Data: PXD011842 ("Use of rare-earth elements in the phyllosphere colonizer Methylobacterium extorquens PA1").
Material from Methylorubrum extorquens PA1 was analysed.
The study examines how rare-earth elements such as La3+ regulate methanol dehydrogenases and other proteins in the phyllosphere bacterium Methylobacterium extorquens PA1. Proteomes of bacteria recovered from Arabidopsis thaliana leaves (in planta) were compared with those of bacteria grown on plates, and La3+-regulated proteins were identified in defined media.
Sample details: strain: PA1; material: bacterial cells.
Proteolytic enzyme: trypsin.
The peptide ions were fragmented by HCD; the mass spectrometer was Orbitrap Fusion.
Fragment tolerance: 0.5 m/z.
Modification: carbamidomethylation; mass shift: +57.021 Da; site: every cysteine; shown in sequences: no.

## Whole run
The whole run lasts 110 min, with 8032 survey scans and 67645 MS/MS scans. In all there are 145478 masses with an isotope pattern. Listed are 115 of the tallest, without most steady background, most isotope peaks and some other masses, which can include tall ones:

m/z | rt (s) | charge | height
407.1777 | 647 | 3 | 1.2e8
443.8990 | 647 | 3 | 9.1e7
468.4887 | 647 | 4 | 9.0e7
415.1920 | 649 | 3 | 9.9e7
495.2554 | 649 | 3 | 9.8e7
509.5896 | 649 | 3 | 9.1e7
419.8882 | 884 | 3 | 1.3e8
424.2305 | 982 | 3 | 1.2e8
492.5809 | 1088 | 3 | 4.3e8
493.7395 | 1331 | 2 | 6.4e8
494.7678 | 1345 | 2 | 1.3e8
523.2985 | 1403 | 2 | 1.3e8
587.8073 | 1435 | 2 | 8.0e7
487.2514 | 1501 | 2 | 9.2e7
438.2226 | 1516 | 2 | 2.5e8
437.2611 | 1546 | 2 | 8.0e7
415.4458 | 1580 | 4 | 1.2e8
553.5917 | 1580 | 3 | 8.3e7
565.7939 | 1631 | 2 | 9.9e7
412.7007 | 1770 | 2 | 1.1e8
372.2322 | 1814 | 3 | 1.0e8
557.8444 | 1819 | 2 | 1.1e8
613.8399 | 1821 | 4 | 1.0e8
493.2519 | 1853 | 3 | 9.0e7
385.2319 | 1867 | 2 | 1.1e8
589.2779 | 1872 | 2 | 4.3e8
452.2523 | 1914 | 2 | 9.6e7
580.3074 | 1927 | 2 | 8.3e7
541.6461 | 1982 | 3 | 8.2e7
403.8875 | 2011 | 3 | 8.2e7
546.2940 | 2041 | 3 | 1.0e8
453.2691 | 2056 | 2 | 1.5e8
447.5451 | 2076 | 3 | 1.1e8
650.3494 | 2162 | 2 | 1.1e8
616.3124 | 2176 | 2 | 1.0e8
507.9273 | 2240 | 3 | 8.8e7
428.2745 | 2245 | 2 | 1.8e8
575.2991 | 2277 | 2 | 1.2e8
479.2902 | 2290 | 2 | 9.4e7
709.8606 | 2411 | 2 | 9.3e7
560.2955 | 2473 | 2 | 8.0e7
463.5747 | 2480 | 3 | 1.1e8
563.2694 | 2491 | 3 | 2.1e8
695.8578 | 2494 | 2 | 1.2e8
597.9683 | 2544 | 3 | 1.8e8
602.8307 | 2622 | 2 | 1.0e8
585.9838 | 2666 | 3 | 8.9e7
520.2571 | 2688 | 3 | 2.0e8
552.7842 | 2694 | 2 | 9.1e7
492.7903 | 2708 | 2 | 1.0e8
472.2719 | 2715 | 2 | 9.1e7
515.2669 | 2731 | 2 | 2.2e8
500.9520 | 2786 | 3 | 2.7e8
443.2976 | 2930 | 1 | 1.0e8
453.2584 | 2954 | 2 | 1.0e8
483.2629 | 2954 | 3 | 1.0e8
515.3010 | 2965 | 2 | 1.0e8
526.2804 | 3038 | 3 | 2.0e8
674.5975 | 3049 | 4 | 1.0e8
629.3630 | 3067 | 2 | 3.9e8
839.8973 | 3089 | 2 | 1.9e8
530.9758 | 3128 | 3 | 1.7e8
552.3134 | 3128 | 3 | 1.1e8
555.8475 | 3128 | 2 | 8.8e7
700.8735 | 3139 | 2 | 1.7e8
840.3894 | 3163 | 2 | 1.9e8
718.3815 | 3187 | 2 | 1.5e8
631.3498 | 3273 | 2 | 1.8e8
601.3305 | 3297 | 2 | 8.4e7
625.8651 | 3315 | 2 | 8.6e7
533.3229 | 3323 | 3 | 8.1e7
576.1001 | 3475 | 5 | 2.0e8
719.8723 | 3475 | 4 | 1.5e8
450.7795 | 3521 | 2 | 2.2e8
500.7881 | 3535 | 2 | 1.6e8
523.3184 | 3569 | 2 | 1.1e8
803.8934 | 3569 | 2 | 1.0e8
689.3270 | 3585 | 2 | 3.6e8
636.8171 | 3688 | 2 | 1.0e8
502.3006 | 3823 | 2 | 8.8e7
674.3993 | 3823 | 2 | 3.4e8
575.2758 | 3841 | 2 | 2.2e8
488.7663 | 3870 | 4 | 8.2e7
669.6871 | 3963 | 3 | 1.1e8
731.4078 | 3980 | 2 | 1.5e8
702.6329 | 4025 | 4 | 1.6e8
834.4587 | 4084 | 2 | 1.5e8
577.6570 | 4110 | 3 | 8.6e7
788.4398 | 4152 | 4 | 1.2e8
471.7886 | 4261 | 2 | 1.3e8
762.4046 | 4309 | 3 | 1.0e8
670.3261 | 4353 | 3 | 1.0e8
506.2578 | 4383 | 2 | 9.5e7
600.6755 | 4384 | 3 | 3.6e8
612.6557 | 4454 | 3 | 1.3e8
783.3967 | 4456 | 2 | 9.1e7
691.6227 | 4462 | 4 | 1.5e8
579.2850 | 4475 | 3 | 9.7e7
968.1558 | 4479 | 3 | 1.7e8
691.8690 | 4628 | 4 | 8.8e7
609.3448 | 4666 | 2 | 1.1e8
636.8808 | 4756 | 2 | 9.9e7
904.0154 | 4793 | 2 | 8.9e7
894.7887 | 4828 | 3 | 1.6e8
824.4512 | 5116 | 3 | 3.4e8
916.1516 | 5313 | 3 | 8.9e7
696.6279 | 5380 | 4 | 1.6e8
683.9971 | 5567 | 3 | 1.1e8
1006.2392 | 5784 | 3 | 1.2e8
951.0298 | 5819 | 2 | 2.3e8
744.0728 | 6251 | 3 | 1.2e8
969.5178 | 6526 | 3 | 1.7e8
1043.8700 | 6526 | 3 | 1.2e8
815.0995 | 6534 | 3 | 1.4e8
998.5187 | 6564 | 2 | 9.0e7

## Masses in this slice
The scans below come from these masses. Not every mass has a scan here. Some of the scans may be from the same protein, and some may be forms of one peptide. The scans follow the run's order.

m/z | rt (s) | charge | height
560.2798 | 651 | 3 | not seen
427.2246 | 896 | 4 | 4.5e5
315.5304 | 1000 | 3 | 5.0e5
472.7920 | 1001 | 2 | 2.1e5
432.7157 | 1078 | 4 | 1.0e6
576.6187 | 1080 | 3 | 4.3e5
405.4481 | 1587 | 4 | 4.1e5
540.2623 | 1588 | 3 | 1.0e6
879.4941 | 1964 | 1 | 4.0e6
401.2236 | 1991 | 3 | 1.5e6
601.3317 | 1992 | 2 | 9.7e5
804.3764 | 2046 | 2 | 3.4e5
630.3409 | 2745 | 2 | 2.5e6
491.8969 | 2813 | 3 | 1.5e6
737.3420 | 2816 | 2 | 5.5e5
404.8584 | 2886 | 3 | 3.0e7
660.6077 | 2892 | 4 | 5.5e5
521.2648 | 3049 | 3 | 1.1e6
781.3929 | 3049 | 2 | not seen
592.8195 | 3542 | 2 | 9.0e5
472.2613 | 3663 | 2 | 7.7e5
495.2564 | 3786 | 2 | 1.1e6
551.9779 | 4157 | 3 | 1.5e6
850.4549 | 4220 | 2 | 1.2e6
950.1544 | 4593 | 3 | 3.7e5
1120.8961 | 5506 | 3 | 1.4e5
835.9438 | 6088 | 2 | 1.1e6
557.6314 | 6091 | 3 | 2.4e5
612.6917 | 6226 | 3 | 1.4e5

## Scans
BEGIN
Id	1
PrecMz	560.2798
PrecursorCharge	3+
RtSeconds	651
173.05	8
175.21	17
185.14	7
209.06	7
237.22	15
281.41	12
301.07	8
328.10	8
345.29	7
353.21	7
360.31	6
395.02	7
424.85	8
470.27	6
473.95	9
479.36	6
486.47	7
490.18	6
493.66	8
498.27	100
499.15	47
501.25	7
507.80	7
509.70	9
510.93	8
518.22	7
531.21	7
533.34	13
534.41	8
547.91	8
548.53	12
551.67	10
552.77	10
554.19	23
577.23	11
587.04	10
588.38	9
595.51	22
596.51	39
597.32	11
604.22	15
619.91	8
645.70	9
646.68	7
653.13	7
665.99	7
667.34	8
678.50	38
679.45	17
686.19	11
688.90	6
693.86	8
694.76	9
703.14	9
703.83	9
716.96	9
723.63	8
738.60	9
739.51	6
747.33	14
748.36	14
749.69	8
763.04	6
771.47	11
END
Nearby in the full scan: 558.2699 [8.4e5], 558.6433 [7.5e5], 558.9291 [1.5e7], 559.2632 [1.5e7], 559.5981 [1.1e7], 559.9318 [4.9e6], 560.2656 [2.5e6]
Ions assigned: none
Peptide: unidentified

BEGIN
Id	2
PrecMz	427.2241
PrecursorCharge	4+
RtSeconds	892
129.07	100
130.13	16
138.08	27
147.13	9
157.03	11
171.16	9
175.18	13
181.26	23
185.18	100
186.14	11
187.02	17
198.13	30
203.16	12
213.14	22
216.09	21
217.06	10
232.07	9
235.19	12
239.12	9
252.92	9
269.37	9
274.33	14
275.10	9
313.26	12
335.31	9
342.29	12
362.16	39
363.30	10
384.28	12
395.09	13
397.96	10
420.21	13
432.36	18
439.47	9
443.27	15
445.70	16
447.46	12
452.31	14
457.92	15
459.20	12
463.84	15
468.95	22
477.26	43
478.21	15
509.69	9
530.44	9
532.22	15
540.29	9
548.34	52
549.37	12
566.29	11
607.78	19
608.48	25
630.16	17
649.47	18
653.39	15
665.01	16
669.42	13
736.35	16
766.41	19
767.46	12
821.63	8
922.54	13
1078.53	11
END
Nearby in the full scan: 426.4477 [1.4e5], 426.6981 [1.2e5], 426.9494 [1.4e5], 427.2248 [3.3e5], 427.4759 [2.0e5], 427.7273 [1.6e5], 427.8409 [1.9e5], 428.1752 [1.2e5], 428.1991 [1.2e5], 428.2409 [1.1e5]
Ions assigned: none
Peptide: not identified

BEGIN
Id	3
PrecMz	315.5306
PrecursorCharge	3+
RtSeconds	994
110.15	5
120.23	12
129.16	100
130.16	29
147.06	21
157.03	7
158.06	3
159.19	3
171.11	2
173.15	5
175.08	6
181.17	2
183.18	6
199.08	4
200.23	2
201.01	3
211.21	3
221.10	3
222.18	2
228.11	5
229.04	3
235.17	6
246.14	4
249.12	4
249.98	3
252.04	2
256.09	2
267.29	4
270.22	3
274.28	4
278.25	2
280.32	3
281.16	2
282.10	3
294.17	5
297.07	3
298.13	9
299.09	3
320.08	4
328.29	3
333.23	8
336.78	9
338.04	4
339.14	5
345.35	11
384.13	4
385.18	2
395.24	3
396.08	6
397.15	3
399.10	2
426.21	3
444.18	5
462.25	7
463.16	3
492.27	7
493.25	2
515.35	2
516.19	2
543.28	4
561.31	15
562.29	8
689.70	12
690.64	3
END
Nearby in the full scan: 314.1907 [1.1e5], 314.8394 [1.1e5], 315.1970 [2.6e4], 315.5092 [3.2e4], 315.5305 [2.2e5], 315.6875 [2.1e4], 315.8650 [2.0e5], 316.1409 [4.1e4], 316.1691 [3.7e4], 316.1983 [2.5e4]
Ions assigned: 147.06 y1 +K, 246.14 y2 +V, 333.23 y3 +S, 462.25 y4 +E, 561.31 y5 +V, 345.35 y6(2+) +K, 157.03 b2 +VG, 256.09 b3 +V, 129.16 a2 or y1-18, 298.13 b6-17(2+) or b6-18(2+)
Peptide: VGVKVESVK
ID confidence: 0.99
Could also be: -

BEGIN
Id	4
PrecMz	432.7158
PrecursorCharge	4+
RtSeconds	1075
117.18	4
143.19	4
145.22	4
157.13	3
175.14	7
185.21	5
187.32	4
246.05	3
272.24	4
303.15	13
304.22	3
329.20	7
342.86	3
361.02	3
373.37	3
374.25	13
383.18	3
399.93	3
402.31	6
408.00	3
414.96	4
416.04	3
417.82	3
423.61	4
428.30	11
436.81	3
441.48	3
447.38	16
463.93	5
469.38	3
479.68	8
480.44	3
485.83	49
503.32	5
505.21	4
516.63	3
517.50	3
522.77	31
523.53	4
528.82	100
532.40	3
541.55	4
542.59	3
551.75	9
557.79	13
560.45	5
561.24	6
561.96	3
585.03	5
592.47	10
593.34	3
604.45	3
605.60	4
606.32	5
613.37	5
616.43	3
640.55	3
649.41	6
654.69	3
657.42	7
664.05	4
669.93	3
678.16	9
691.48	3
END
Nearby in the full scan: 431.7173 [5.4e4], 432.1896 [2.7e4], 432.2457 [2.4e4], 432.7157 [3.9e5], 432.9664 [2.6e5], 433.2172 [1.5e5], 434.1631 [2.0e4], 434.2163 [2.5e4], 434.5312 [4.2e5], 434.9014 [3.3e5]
Ions assigned: 175.14 y1 +R, 303.15 y3 +GA, 374.25 y4 +A, 503.32 y5 +E, 657.42 y7 +PG, 592.47 y12(2+), 447.38 y13(3+) +R, 485.83 y14(3+) +D, 557.79 y16(3+) +SE, 678.16 b13(2+), 522.77 y15-18(3+), 551.75 y16-18(3+), 428.30 p-18(4+)
Peptide: GSEDRGAERLPGEAGAR
ID confidence: 0.99
Could also be: -

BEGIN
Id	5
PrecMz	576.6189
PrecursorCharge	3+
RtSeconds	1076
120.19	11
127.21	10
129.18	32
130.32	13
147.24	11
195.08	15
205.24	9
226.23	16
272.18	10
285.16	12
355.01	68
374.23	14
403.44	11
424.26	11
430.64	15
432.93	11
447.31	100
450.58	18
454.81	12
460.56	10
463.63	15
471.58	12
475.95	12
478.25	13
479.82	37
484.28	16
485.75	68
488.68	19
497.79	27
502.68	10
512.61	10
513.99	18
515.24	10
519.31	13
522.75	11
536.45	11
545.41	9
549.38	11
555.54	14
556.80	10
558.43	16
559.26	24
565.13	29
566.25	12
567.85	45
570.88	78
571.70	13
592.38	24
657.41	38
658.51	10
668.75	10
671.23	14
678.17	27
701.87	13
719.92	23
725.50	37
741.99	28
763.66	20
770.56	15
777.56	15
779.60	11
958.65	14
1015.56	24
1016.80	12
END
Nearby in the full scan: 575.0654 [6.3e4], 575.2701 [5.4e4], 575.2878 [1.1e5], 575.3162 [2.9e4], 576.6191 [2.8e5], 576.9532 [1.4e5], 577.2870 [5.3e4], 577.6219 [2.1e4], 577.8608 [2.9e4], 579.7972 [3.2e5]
The same neutral mass as scan 4, at another charge and at about the same time. Recurring here: scan 4's b13(2+), y4, y7, y12(2+), y13(3+) and y14(3+).
Ions assigned: 374.23 y4, 657.41 y7 +PGE, 770.56 y8 +L, 463.63 y9(2+) +R, 592.38 y12(2+) +GAE, 447.31 y13(3+) +R, 485.75 y14(3+) +D, 545.41 b5, 479.82 b9(2+), 536.45 b10(2+) +L, 678.17 b13(2+) +PGE, 741.99 b15(2+) +AG, 777.56 b16(2+) +A, 285.16 y3-18, 570.88 p-18(3+), 658.51 y7 M+1
Peptide: GSEDRGAERLPGEAGAR
ID confidence: 0.90
Could also be: -

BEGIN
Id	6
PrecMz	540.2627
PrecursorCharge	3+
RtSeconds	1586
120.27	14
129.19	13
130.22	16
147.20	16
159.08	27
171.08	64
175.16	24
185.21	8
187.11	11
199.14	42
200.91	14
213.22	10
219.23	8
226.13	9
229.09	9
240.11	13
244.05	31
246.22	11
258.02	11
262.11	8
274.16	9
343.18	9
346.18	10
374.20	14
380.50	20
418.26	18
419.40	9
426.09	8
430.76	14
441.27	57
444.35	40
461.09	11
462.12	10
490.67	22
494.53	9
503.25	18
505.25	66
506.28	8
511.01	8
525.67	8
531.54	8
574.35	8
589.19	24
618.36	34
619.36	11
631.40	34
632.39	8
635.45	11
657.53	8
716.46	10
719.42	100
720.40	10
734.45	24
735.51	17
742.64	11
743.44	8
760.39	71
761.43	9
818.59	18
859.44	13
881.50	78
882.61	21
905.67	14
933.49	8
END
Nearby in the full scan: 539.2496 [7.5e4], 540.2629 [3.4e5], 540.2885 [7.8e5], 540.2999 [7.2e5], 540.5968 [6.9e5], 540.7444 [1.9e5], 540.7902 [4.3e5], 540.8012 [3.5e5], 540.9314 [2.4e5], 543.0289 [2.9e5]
Ions assigned: 175.16 y1 +R, 246.22 y2 +A, 374.20 y3 +Q, 503.25 y4 +E, 631.40 y5 +Q, 346.18 b3 +AHH, 574.35 b5 +DL, 760.39 y6 or b6, 859.44 y7 or b7, 159.08 imm(W), 632.39 y5 M+1
Peptide: AHHDLWVEQEQAR
ID confidence: 0.99
Could also be: -

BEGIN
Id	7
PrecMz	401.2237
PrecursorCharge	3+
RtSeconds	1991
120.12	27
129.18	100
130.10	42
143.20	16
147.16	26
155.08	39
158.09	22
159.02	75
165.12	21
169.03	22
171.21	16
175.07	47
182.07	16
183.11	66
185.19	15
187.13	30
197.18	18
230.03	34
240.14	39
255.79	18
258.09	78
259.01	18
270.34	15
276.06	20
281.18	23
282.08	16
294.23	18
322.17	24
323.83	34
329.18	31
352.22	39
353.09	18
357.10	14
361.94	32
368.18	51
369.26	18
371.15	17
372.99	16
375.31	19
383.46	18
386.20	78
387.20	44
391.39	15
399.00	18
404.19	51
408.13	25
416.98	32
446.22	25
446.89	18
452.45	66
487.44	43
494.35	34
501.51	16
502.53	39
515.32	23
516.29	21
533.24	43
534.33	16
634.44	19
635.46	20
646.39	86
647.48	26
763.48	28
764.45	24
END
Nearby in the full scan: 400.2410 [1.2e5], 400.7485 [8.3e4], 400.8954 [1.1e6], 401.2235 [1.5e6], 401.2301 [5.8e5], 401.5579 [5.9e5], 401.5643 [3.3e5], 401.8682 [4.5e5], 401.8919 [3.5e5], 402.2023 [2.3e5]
Ions assigned: 147.16 y1 +K, 276.06 y2 +E, 404.19 y3 +K, 533.24 y4 +E, 646.39 y5 +L, 323.83 y5(2+), 416.98 y6(2+) +W, 452.45 y7(2+) +A, 182.07 b2-18, 281.18 b3-18, 159.02 imm(W), 534.33 y4 M+1, 647.48 y5 M+1
Peptide: QAVAWLEKEK
ID confidence: 0.99
Could also be: -

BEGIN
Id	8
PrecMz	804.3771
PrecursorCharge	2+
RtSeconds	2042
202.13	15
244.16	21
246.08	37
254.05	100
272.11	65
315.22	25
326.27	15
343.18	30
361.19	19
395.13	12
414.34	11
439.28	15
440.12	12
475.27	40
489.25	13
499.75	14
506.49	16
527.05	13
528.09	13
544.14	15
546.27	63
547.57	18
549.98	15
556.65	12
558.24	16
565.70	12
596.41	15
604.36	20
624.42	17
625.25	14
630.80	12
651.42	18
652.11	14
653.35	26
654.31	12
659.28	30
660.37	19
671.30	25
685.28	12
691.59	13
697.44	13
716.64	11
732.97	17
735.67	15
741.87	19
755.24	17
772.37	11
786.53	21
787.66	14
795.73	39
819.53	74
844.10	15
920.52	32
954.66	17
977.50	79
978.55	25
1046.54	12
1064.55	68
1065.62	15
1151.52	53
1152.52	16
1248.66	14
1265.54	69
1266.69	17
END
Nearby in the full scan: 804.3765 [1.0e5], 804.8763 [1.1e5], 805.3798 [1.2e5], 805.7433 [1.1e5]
Ions assigned: 246.08 y2 +AR, 361.19 y3 +D, 475.27 y4 +N, 546.27 y5 +A, 659.28 y6 +L, 819.53 y7 +C, 920.52 y8 +T, 977.50 y9 +G, 489.25 y9(2+), 1064.55 y10 +S, 1151.52 y11 +S, 1265.54 y12 +N, 272.11 b3 +ASL, 343.18 b4 +A, 544.14 b6 +NS, 439.28 b5-18, 671.30 b8-17, 772.37 b9-17, 244.16 a3, 315.22 a4, 795.73 p-18(2+), 978.55 y9 M+1, 1065.62 y10 M+1, 1152.52 y11 M+1, 1266.69 y12 M+1
Peptide: ASLANSSGTCLANDAR
ID confidence: 0.99
Could also be: -

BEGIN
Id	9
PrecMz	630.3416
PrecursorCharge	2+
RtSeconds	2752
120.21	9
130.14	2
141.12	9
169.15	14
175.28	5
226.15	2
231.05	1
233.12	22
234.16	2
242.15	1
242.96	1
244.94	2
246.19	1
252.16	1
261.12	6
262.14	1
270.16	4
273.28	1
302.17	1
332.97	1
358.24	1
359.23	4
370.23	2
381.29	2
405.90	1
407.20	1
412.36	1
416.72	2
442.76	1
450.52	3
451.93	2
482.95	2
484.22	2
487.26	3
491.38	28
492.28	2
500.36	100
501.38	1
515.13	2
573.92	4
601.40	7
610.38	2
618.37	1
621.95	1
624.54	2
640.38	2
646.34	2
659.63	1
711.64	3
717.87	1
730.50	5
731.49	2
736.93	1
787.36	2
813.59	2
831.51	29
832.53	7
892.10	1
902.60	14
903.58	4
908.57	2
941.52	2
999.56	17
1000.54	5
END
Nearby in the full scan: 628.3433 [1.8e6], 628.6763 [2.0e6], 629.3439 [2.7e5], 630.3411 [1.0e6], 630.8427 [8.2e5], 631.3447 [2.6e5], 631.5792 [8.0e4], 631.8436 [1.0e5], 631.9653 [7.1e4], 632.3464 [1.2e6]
Ions assigned: 175.28 y1 +R, 359.23 y3 +IA, 487.26 y4 +Q, 601.40 y5 +N, 730.50 y6 +E, 831.51 y7 +T, 902.60 y8 +A, 999.56 y9 +P, 500.36 y9(2+), 573.92 y10(2+) +F, 261.12 b2 +LF, 491.38 y9-18(2+), 233.12 a2, 120.21 imm(F), 731.49 y6 M+1, 832.53 y7 M+1, 903.58 y8 M+1, 1000.54 y9 M+1
Peptide: LFPATENQIAR
ID confidence: 0.99
Could also be: -

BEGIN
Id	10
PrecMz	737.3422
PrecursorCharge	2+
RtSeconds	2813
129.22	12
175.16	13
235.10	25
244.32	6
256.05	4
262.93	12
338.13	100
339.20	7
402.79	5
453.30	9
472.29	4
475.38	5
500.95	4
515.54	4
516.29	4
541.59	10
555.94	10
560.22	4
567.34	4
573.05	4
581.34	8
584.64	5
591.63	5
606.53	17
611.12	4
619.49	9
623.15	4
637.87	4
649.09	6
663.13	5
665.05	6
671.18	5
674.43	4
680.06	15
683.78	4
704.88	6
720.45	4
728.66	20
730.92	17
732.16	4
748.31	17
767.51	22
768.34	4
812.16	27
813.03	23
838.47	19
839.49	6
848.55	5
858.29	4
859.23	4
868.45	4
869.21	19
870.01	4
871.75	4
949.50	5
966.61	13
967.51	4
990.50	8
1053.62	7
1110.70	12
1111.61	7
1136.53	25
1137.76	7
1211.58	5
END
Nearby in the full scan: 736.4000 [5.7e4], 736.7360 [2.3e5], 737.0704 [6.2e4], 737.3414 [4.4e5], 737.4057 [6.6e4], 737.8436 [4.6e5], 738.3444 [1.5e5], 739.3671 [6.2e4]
Ions assigned: 175.16 y1 +R, 338.13 y2 +Y, 453.30 y3 +D, 581.34 y4 +K, 767.51 y5 +W, 838.47 y6 +A, 966.61 y7 +Q, 1053.62 y8 +S, 1110.70 y9 +G, 555.94 y9(2+), 1211.58 y10 +T, 606.53 y10(2+), 680.06 y11(2+) +F, 262.93 b2 +DF, 1136.53 b10, 949.50 y7-17, 235.10 a2, 728.66 p-18(2+), 768.34 y5 M+1, 839.49 y6 M+1, 967.51 y7 M+1, 1111.61 y9 M+1
Peptide: DFTGSQAWKDYR
ID confidence: 0.99
Could also be: -

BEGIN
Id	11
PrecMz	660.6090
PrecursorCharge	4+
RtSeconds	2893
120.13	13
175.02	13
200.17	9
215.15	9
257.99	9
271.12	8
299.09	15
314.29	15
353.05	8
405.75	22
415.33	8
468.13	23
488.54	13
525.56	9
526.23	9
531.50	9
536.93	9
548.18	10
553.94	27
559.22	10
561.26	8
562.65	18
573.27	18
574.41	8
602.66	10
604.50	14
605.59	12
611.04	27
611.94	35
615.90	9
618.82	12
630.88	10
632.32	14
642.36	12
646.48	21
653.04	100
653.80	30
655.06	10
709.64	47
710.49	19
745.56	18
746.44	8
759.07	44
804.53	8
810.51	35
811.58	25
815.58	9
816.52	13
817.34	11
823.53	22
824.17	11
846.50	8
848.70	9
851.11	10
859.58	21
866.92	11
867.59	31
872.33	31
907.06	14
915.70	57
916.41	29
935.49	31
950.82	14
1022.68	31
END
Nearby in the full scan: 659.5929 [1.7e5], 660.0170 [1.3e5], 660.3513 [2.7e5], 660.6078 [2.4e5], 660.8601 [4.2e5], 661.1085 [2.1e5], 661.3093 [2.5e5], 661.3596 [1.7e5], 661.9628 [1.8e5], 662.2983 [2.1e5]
Ions assigned: 175.02 y1 +R, 573.27 y5, 604.50 y11(2+), 653.04 y12(2+) +P, 709.64 y13(2+) +L, 759.07 y14(2+) +V, 866.92 y16(2+) +SE, 915.70 y17(2+) +P, 642.36 b5, 810.51 b7 +PA, 405.75 b7(2+), 611.94 b11(2+), 745.56 b14(2+) +LPG, 872.33 b16(2+) +RP, 823.53 y15(2+) or b15(2+), 574.41 y5 M+1
Peptide: KRPEMPAPSEVLPGRPNPLPTAER
ID confidence: 0.99
Could also be: -

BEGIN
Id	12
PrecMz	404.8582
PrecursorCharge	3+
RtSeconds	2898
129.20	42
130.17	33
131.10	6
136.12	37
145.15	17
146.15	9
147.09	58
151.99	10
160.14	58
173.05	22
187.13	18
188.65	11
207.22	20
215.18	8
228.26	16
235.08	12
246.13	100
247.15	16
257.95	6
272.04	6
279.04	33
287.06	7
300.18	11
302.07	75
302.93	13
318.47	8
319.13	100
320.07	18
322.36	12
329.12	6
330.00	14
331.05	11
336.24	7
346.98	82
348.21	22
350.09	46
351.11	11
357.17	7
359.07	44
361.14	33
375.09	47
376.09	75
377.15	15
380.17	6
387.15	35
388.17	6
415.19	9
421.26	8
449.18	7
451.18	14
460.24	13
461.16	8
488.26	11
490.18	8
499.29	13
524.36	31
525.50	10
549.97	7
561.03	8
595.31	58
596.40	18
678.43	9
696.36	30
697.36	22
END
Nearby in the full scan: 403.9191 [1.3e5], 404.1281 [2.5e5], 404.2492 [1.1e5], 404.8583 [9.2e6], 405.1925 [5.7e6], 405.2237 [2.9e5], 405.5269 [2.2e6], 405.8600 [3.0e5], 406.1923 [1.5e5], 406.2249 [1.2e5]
Ions assigned: none
Peptide: not identified

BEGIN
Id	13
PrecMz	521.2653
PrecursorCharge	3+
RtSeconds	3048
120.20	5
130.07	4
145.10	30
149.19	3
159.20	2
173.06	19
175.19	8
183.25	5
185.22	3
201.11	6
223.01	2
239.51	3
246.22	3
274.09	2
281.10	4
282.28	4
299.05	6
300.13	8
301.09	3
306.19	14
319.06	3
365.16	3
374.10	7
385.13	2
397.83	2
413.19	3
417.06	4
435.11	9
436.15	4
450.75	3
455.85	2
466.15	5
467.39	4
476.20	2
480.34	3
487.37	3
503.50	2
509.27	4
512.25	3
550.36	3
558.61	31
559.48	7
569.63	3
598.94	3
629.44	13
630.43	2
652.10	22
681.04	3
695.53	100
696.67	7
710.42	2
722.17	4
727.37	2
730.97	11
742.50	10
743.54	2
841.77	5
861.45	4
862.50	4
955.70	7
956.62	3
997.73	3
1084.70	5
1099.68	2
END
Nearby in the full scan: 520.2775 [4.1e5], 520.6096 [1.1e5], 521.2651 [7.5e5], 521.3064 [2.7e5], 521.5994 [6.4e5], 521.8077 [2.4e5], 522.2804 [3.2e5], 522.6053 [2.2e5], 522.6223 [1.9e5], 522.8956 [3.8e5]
Ions assigned: 175.19 y1 +R, 306.19 y2 +M, 435.11 y3 +E, 861.45 y7, 509.27 y8(2+) +R, 558.61 y9(2+) +V, 652.10 y10(2+) +W, 695.53 y11(2+) +S, 730.97 y12(2+) +A, 173.06 b2 +TA, 145.10 a2, 159.20 imm(W)
Peptide: TASWVRPTLDEMR
ID confidence: 0.99
Could also be: -

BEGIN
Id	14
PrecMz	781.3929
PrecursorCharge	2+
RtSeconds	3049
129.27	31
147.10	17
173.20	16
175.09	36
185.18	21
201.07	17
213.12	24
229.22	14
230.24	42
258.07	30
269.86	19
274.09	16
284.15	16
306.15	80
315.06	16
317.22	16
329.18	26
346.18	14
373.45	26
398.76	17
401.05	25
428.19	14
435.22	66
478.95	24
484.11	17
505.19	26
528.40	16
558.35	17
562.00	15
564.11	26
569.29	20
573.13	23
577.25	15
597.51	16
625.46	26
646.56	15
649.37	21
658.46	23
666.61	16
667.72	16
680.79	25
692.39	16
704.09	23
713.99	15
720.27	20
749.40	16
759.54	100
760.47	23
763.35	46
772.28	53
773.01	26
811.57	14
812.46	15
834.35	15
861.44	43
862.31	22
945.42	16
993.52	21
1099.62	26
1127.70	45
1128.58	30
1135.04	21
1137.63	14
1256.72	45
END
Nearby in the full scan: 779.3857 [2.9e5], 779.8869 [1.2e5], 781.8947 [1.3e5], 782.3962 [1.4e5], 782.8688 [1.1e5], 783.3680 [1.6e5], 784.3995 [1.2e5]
The same neutral mass as scan 13, in a different charge state and at about the same time. The peaks in common include scan 13's b2, y1, y2, y3 and y7.
Ions assigned: 175.09 y1 +R, 306.15 y2 +M, 435.22 y3 +E, 861.44 y7, 173.20 b2 +TA, 1127.70 b10, 1256.72 b11 +E, 428.19 b4-18, 1099.62 y9-17 or a10, 772.28 p-18(2+), 862.31 y7 M+1, 1128.58 b10 M+1
Peptide: TASWVRPTLDEMR
ID confidence: 0.99
Could also be: -

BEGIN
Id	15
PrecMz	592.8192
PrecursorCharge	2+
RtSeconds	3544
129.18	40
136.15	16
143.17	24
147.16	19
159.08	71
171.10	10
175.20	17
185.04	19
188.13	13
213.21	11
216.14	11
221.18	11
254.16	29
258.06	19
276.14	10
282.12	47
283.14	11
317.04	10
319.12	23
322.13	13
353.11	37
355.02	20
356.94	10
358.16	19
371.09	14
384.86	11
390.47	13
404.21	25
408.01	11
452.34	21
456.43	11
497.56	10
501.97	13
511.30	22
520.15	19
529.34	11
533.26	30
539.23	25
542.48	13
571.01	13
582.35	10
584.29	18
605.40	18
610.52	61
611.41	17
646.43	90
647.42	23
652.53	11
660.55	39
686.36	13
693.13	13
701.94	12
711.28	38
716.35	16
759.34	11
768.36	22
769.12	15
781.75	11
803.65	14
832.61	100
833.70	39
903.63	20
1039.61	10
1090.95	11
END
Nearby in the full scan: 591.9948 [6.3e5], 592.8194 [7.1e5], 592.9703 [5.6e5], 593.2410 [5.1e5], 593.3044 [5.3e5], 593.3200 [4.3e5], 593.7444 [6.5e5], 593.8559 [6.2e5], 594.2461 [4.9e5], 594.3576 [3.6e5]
Compared with scan 7, the neutral mass is about 17.03 Da lighter. Shared peaks include scan 7's y1, y2, y3, y4, y5 and y7(2+).
Ions assigned: 147.16 y1 +K, 276.14 y2 +E, 404.21 y3 +K, 533.26 y4 +E, 646.43 y5 +L, 832.61 y6 +W, 903.63 y7 +A, 452.34 y7(2+), 501.97 y8(2+) +V, 282.12 b3 +(pyro)-QAV, 353.11 b4 +A, 539.23 b5 +W, 129.18 y1-18, 258.06 y2-18, 254.16 a3, 159.08 imm(W), 647.42 y5 M+1, 833.70 y6 M+1
Peptide: (pyro)-QAVAWLEKEK
ID confidence: 0.99
Could also be: -

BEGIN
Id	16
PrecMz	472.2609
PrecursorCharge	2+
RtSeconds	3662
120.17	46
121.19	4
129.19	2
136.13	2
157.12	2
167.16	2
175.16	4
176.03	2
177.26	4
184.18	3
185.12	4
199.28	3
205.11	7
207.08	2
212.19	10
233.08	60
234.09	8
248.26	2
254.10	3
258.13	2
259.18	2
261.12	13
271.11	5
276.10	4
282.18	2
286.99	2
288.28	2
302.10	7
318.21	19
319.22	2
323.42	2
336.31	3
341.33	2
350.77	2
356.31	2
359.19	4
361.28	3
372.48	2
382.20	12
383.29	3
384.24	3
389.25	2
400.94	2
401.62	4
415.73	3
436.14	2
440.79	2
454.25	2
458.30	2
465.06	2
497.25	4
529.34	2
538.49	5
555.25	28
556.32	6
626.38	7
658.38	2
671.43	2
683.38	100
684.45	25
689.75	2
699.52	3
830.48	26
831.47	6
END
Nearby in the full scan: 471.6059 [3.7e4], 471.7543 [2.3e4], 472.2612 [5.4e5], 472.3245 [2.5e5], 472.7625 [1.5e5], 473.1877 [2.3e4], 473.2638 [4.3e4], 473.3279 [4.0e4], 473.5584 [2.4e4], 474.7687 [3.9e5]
Ions assigned: 205.11 y1 +W, 302.10 y2 +P, 555.25 y4 +PR, 626.38 y5 +A, 683.38 y6 +G, 830.48 y7 +F, 415.73 y7(2+), 261.12 b2 +IF, 318.21 b3 +G, 389.25 b4 +A, 233.08 a2, 120.17 imm(F), 556.32 y4 M+1, 684.45 y6 M+1, 831.47 y7 M+1
Peptide: IFGAPRPW
ID confidence: 0.99
Could also be: -

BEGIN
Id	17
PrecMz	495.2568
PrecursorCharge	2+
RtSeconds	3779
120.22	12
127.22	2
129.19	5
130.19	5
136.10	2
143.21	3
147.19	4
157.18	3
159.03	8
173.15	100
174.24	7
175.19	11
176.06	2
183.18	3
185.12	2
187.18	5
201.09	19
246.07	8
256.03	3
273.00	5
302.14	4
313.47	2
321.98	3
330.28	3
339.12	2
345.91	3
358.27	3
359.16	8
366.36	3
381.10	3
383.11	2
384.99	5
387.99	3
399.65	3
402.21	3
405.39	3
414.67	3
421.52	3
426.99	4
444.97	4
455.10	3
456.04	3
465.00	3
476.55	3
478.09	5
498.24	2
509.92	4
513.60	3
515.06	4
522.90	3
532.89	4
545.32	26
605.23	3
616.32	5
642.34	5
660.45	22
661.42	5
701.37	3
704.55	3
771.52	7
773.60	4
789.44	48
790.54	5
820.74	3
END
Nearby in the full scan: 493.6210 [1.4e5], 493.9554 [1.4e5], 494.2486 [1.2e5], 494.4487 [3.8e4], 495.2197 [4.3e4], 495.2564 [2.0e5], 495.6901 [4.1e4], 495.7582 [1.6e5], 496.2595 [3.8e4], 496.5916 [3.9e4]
Ions assigned: 175.19 y1 +R, 246.07 y2 +A, 359.16 y3 +I, 545.32 y4 +W, 660.45 y5 +D, 789.44 y6 +E, 201.09 b2 +SI, 330.28 b3 +E, 642.34 y5-18, 183.18 b2-18, 173.15 a2, 302.14 a3, 159.03 imm(W), 661.42 y5 M+1, 790.54 y6 M+1
Peptide: SIEDWIAR
ID confidence: 0.99
Could also be: -

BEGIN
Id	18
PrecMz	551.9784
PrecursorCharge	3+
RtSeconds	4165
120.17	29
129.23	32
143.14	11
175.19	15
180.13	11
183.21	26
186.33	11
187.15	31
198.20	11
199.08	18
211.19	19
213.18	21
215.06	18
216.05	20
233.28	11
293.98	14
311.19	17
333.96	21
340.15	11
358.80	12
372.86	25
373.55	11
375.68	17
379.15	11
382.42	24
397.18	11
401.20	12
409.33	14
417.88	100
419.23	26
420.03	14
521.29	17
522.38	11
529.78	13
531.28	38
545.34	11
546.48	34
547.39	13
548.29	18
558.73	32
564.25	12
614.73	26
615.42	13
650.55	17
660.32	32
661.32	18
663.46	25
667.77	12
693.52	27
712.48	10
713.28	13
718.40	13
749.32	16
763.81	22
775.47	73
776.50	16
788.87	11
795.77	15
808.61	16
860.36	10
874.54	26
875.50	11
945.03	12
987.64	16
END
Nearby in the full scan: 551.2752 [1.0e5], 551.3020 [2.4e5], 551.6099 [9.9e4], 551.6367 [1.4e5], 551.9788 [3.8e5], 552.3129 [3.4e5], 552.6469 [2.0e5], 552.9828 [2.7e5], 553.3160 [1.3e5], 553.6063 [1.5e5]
Ions assigned: 175.19 y1 +R, 417.88 y4 +GGE, 531.28 y5 +L, 660.32 y6 +E, 775.47 y7 +D, 874.54 y8 +V, 987.64 y9 +L, 558.73 y10(2+) +K, 614.73 y11(2+) +L, 663.46 y12(2+) +P, 763.81 y14(2+) +SL, 216.05 b2 +QS, 401.20 y4-17, 199.08 b2-17, 311.19 b3-18, 521.29 b5-18, 661.32 y6 M+1, 776.50 y7 M+1, 875.50 y8 M+1
Peptide: QSLPLKLVDELGGER
ID confidence: 0.99
Could also be: -

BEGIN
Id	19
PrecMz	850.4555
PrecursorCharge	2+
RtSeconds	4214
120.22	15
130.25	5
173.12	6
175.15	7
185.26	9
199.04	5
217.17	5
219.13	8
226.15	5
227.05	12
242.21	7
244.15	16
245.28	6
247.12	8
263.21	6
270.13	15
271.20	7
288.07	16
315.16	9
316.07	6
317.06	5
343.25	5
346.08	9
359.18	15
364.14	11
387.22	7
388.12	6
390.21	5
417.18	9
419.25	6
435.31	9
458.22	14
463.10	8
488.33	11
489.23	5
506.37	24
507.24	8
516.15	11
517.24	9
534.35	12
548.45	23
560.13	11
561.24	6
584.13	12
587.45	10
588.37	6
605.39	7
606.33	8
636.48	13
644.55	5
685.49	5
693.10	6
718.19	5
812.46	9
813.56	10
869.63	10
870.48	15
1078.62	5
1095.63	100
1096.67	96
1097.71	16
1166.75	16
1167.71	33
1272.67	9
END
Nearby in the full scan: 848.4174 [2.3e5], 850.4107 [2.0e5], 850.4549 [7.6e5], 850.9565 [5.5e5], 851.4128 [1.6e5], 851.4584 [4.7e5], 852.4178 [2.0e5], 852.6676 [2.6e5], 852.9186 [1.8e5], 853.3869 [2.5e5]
Ions assigned: 175.15 y1 +R, 387.22 y3 +VL, 644.55 y6 +SGL, 812.46 y8 +PA, 869.63 y9 +G, 1095.63 y11 +PE, 548.45 y11(2+), 1166.75 y12 +A, 584.13 y12(2+), 247.12 b2 +VF, 534.35 b5 +DTA, 605.39 b6 +A, 1078.62 y11-17, 587.45 b6-18, 870.48 b9-18, 219.13 a2, 506.37 a5, 435.31 a4 or y9(2+), 120.22 imm(F)
Peptide: VFDTAAPEGPASGLVLR
ID confidence: 0.99
Could also be: -

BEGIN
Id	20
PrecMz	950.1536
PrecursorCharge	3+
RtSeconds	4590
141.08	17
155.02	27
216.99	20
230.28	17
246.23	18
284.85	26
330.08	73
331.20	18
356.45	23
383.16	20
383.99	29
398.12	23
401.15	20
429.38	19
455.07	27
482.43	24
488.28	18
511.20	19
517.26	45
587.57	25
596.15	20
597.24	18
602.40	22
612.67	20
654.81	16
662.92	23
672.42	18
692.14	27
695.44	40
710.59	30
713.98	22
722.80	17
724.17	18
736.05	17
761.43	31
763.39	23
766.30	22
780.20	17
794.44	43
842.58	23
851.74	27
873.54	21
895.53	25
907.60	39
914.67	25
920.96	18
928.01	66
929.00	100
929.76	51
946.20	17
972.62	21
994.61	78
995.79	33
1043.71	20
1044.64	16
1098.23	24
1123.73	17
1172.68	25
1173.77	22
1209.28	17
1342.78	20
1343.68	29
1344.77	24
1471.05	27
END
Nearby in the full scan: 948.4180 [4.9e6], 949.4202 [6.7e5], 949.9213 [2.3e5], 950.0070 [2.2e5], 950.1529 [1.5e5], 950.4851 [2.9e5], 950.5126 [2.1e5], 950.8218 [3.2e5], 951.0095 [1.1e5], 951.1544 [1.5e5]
Ions assigned: 488.28 y4, 761.43 y6 +CL, 1342.78 y12, 722.80 y13(2+) +T, 928.01 y17(2+), 511.20 b5, 695.44 b7 +AL, 794.44 b8 +V, 907.60 b9 +L, 994.61 b10 +S, 995.79 b10 M+1
Peptide: ARAPDALVLSPGPCTPNEAGICLDVVR
ID confidence: 0.90
Could also be: -

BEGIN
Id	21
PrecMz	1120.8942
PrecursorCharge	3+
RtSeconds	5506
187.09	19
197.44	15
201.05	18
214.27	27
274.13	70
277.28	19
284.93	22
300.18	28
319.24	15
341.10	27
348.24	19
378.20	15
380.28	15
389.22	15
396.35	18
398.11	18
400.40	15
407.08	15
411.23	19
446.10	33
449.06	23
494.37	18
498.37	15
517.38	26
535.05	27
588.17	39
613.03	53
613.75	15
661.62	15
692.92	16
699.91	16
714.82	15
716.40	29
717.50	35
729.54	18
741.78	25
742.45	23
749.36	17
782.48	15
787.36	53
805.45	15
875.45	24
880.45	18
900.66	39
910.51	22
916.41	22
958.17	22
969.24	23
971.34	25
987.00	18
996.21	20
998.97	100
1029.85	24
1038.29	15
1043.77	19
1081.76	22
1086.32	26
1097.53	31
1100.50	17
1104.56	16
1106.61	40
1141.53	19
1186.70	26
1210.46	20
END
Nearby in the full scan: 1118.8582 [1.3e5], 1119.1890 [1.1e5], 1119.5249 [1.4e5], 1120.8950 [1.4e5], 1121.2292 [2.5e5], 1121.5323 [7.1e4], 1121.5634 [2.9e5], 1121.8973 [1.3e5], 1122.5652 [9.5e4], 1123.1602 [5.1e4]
Ions assigned: 274.13 y2 +VR, 389.22 y3 +D, 446.10 y4 +G, 517.38 y5 +A, 588.17 y6 +A, 716.40 y7 +Q, 787.36 y8 +A, 900.66 y9 +L, 1186.70 y12 +TGQ, 998.97 y21(2+), 187.09 b2 +AD, 300.18 b3 +I
Peptide: ADIYVYDAGVANIPDGASSPVVTGQLAQAAGDVR
ID confidence: 0.90
Could also be: -

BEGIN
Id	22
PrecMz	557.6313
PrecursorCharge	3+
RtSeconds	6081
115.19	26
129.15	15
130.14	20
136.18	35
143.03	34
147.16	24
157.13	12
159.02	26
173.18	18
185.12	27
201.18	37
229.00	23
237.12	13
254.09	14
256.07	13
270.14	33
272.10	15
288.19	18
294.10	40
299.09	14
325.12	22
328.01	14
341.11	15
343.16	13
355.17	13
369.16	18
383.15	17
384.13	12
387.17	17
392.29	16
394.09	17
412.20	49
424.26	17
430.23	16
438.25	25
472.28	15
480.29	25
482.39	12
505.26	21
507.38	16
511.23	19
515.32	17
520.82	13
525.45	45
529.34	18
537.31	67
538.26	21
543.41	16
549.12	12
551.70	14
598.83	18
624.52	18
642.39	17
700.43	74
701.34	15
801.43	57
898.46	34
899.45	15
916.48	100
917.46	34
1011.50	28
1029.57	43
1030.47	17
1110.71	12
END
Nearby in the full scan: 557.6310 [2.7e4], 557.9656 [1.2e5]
Ions assigned: 147.16 y1 +K, 294.10 y2 +F, 480.29 y3 +W, 537.31 y4 +G, 700.43 y5 +Y, 801.43 y6 +T, 916.48 y7 +D, 1029.57 y8 +L, 143.03 b2 +AA, 256.07 b3 +L, 343.16 b4 +S, 430.23 b5 +S, 543.41 b6 +I, 642.39 b7 +V, 129.15 y1-18, 130.14 y1-17, 1011.50 y8-18, 412.20 b5-18, 115.19 a2, 515.32 y8(2+) or a6, 551.70 p-18(3+), 136.18 imm(Y), 159.02 imm(W), 538.26 y4 M+1, 701.34 y5 M+1, 917.46 y7 M+1, 1030.47 y8 M+1
Peptide: AALSSIVLDTYGWFK
ID confidence: 0.99
Could also be: -

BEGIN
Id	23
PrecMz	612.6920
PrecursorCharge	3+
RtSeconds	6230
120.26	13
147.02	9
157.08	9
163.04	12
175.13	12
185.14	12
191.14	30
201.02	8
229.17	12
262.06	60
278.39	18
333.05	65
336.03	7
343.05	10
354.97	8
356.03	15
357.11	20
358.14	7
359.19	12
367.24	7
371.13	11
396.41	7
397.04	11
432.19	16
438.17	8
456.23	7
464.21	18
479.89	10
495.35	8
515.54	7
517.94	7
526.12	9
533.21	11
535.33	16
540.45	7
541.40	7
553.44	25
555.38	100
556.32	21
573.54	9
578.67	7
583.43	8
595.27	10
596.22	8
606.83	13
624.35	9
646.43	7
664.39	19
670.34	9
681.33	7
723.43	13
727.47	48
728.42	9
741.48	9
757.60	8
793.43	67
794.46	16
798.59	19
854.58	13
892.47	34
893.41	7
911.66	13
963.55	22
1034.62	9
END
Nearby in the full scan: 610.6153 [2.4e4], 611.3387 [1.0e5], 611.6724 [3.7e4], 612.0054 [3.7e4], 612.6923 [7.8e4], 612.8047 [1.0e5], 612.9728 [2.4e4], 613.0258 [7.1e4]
Ions assigned: 175.13 y1 +R, 359.19 y3 +IA, 555.38 y5 +PV, 278.39 y5(2+), 727.47 y7 +GD, 798.59 y8 +A, 911.66 y9 +L, 456.23 y9(2+), 541.40 b6, 741.48 b8 +EA, 854.58 b9 +L, 229.17 y2-17, 723.43 b8-18, 670.34 b7 or y6, 606.83 p-18(3+), 556.32 y5 M+1, 728.42 y7 M+1
Peptide: LGLSVAEALALAGDPVIAR
ID confidence: 0.99
Could also be: -

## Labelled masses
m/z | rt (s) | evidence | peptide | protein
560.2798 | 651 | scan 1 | not assigned | -
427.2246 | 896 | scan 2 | not assigned | -
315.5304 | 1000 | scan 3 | VGVKVESVK | S49 family peptidase (A0A1S1P7E6)
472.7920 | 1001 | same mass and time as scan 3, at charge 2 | VGVKVESVK | S49 family peptidase (A0A1S1P7E6)
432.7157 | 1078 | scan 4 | GSEDRGAERLPGEAGAR | Tat pathway signal protein (A0AAX3WD43)
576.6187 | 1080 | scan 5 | GSEDRGAERLPGEAGAR | Tat pathway signal protein (A0AAX3WD43)
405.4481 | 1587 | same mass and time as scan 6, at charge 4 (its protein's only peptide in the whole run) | AHHDLWVEQEQAR | Formate dehydrogenase subunit gamma (A0A1S1P7W2) (rests on one peptide)
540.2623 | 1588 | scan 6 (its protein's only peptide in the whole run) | AHHDLWVEQEQAR | Formate dehydrogenase subunit gamma (A0A1S1P7W2) (rests on one peptide)
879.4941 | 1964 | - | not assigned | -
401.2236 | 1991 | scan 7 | QAVAWLEKEK | S49 family peptidase (A0A1S1P7E6)
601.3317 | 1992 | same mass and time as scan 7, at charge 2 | QAVAWLEKEK | S49 family peptidase (A0A1S1P7E6)
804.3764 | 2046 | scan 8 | ASLANSSGTCLANDAR | Alanine racemase (A0A1S1P3B9)
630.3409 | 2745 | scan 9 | LFPATENQIAR | S49 family peptidase (A0A1S1P7E6)
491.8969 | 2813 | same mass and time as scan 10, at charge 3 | DFTGSQAWKDYR | Antibiotic biosynthesis monooxygenase (A0A2N9AQY4)
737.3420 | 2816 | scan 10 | DFTGSQAWKDYR | Antibiotic biosynthesis monooxygenase (A0A2N9AQY4)
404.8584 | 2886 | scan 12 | not assigned | -
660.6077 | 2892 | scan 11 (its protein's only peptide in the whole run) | KRPEMPAPSEVLPGRPNPLPTAER | msrA (rests on one peptide)
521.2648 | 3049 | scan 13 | TASWVRPTLDEMR | Glycosyl transferase family 2 (A0A2N9AUK9)
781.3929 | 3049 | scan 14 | TASWVRPTLDEMR | Glycosyl transferase family 2 (A0A2N9AUK9)
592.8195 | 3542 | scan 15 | (pyro)-QAVAWLEKEK | S49 family peptidase (A0A1S1P7E6)
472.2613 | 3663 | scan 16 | IFGAPRPW | Glycosyl transferase family 2 (A0A2N9AUK9)
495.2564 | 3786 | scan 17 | SIEDWIAR | Glycosyl transferase family 2 (A0A2N9AUK9)
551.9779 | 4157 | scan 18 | QSLPLKLVDELGGER | S49 family peptidase (A0A1S1P7E6)
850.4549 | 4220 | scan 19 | VFDTAAPEGPASGLVLR | Glycosyl transferase family 2 (A0A2N9AUK9)
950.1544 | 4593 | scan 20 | ARAPDALVLSPGPCTPNEAGICLDVVR | Aminodeoxychorismate/anthranilate synthase component II (A0AAX3WH25)
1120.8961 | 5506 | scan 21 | ADIYVYDAGVANIPDGASSPVVTGQLAQAAGDVR | Tat pathway signal protein (A0AAX3WD43)
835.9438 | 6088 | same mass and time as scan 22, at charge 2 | AALSSIVLDTYGWFK | S49 family peptidase (A0A1S1P7E6)
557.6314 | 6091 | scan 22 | AALSSIVLDTYGWFK | S49 family peptidase (A0A1S1P7E6)
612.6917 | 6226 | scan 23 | LGLSVAEALALAGDPVIAR | Alanine racemase (A0A1S1P3B9)

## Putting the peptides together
- Scans 3, 7, 9, 15, 18 and 22: 5 peptides of S49 family peptidase (BK022_08455, A0A1S1P7E6, Methylorubrum extorquens). These scans cover residues 47-57, 165-173, 193-207 and 234-258 of its 321 residues.
- Scans 4, 5 and 21: 2 peptides of Tat pathway signal protein (KEC54_20320, A0AAX3WD43, Methylorubrum extorquens). These scans cover residues 69-102 and 112-128 of its 186 residues.
- Scans 8 and 23: 2 peptides of Alanine racemase (BK022_21715, A0A1S1P3B9, Methylorubrum extorquens). These scans cover residues 117-135 and 175-190 of its 341 residues.
- Scans 13, 14, 16, 17 and 19: 4 peptides of Glycosyl transferase family 2 (TK0001_4407, A0A2N9AUK9, Methylorubrum extorquens). These scans cover residues 103-110, 124-140, 235-247 and 307-314 of its 314 residues.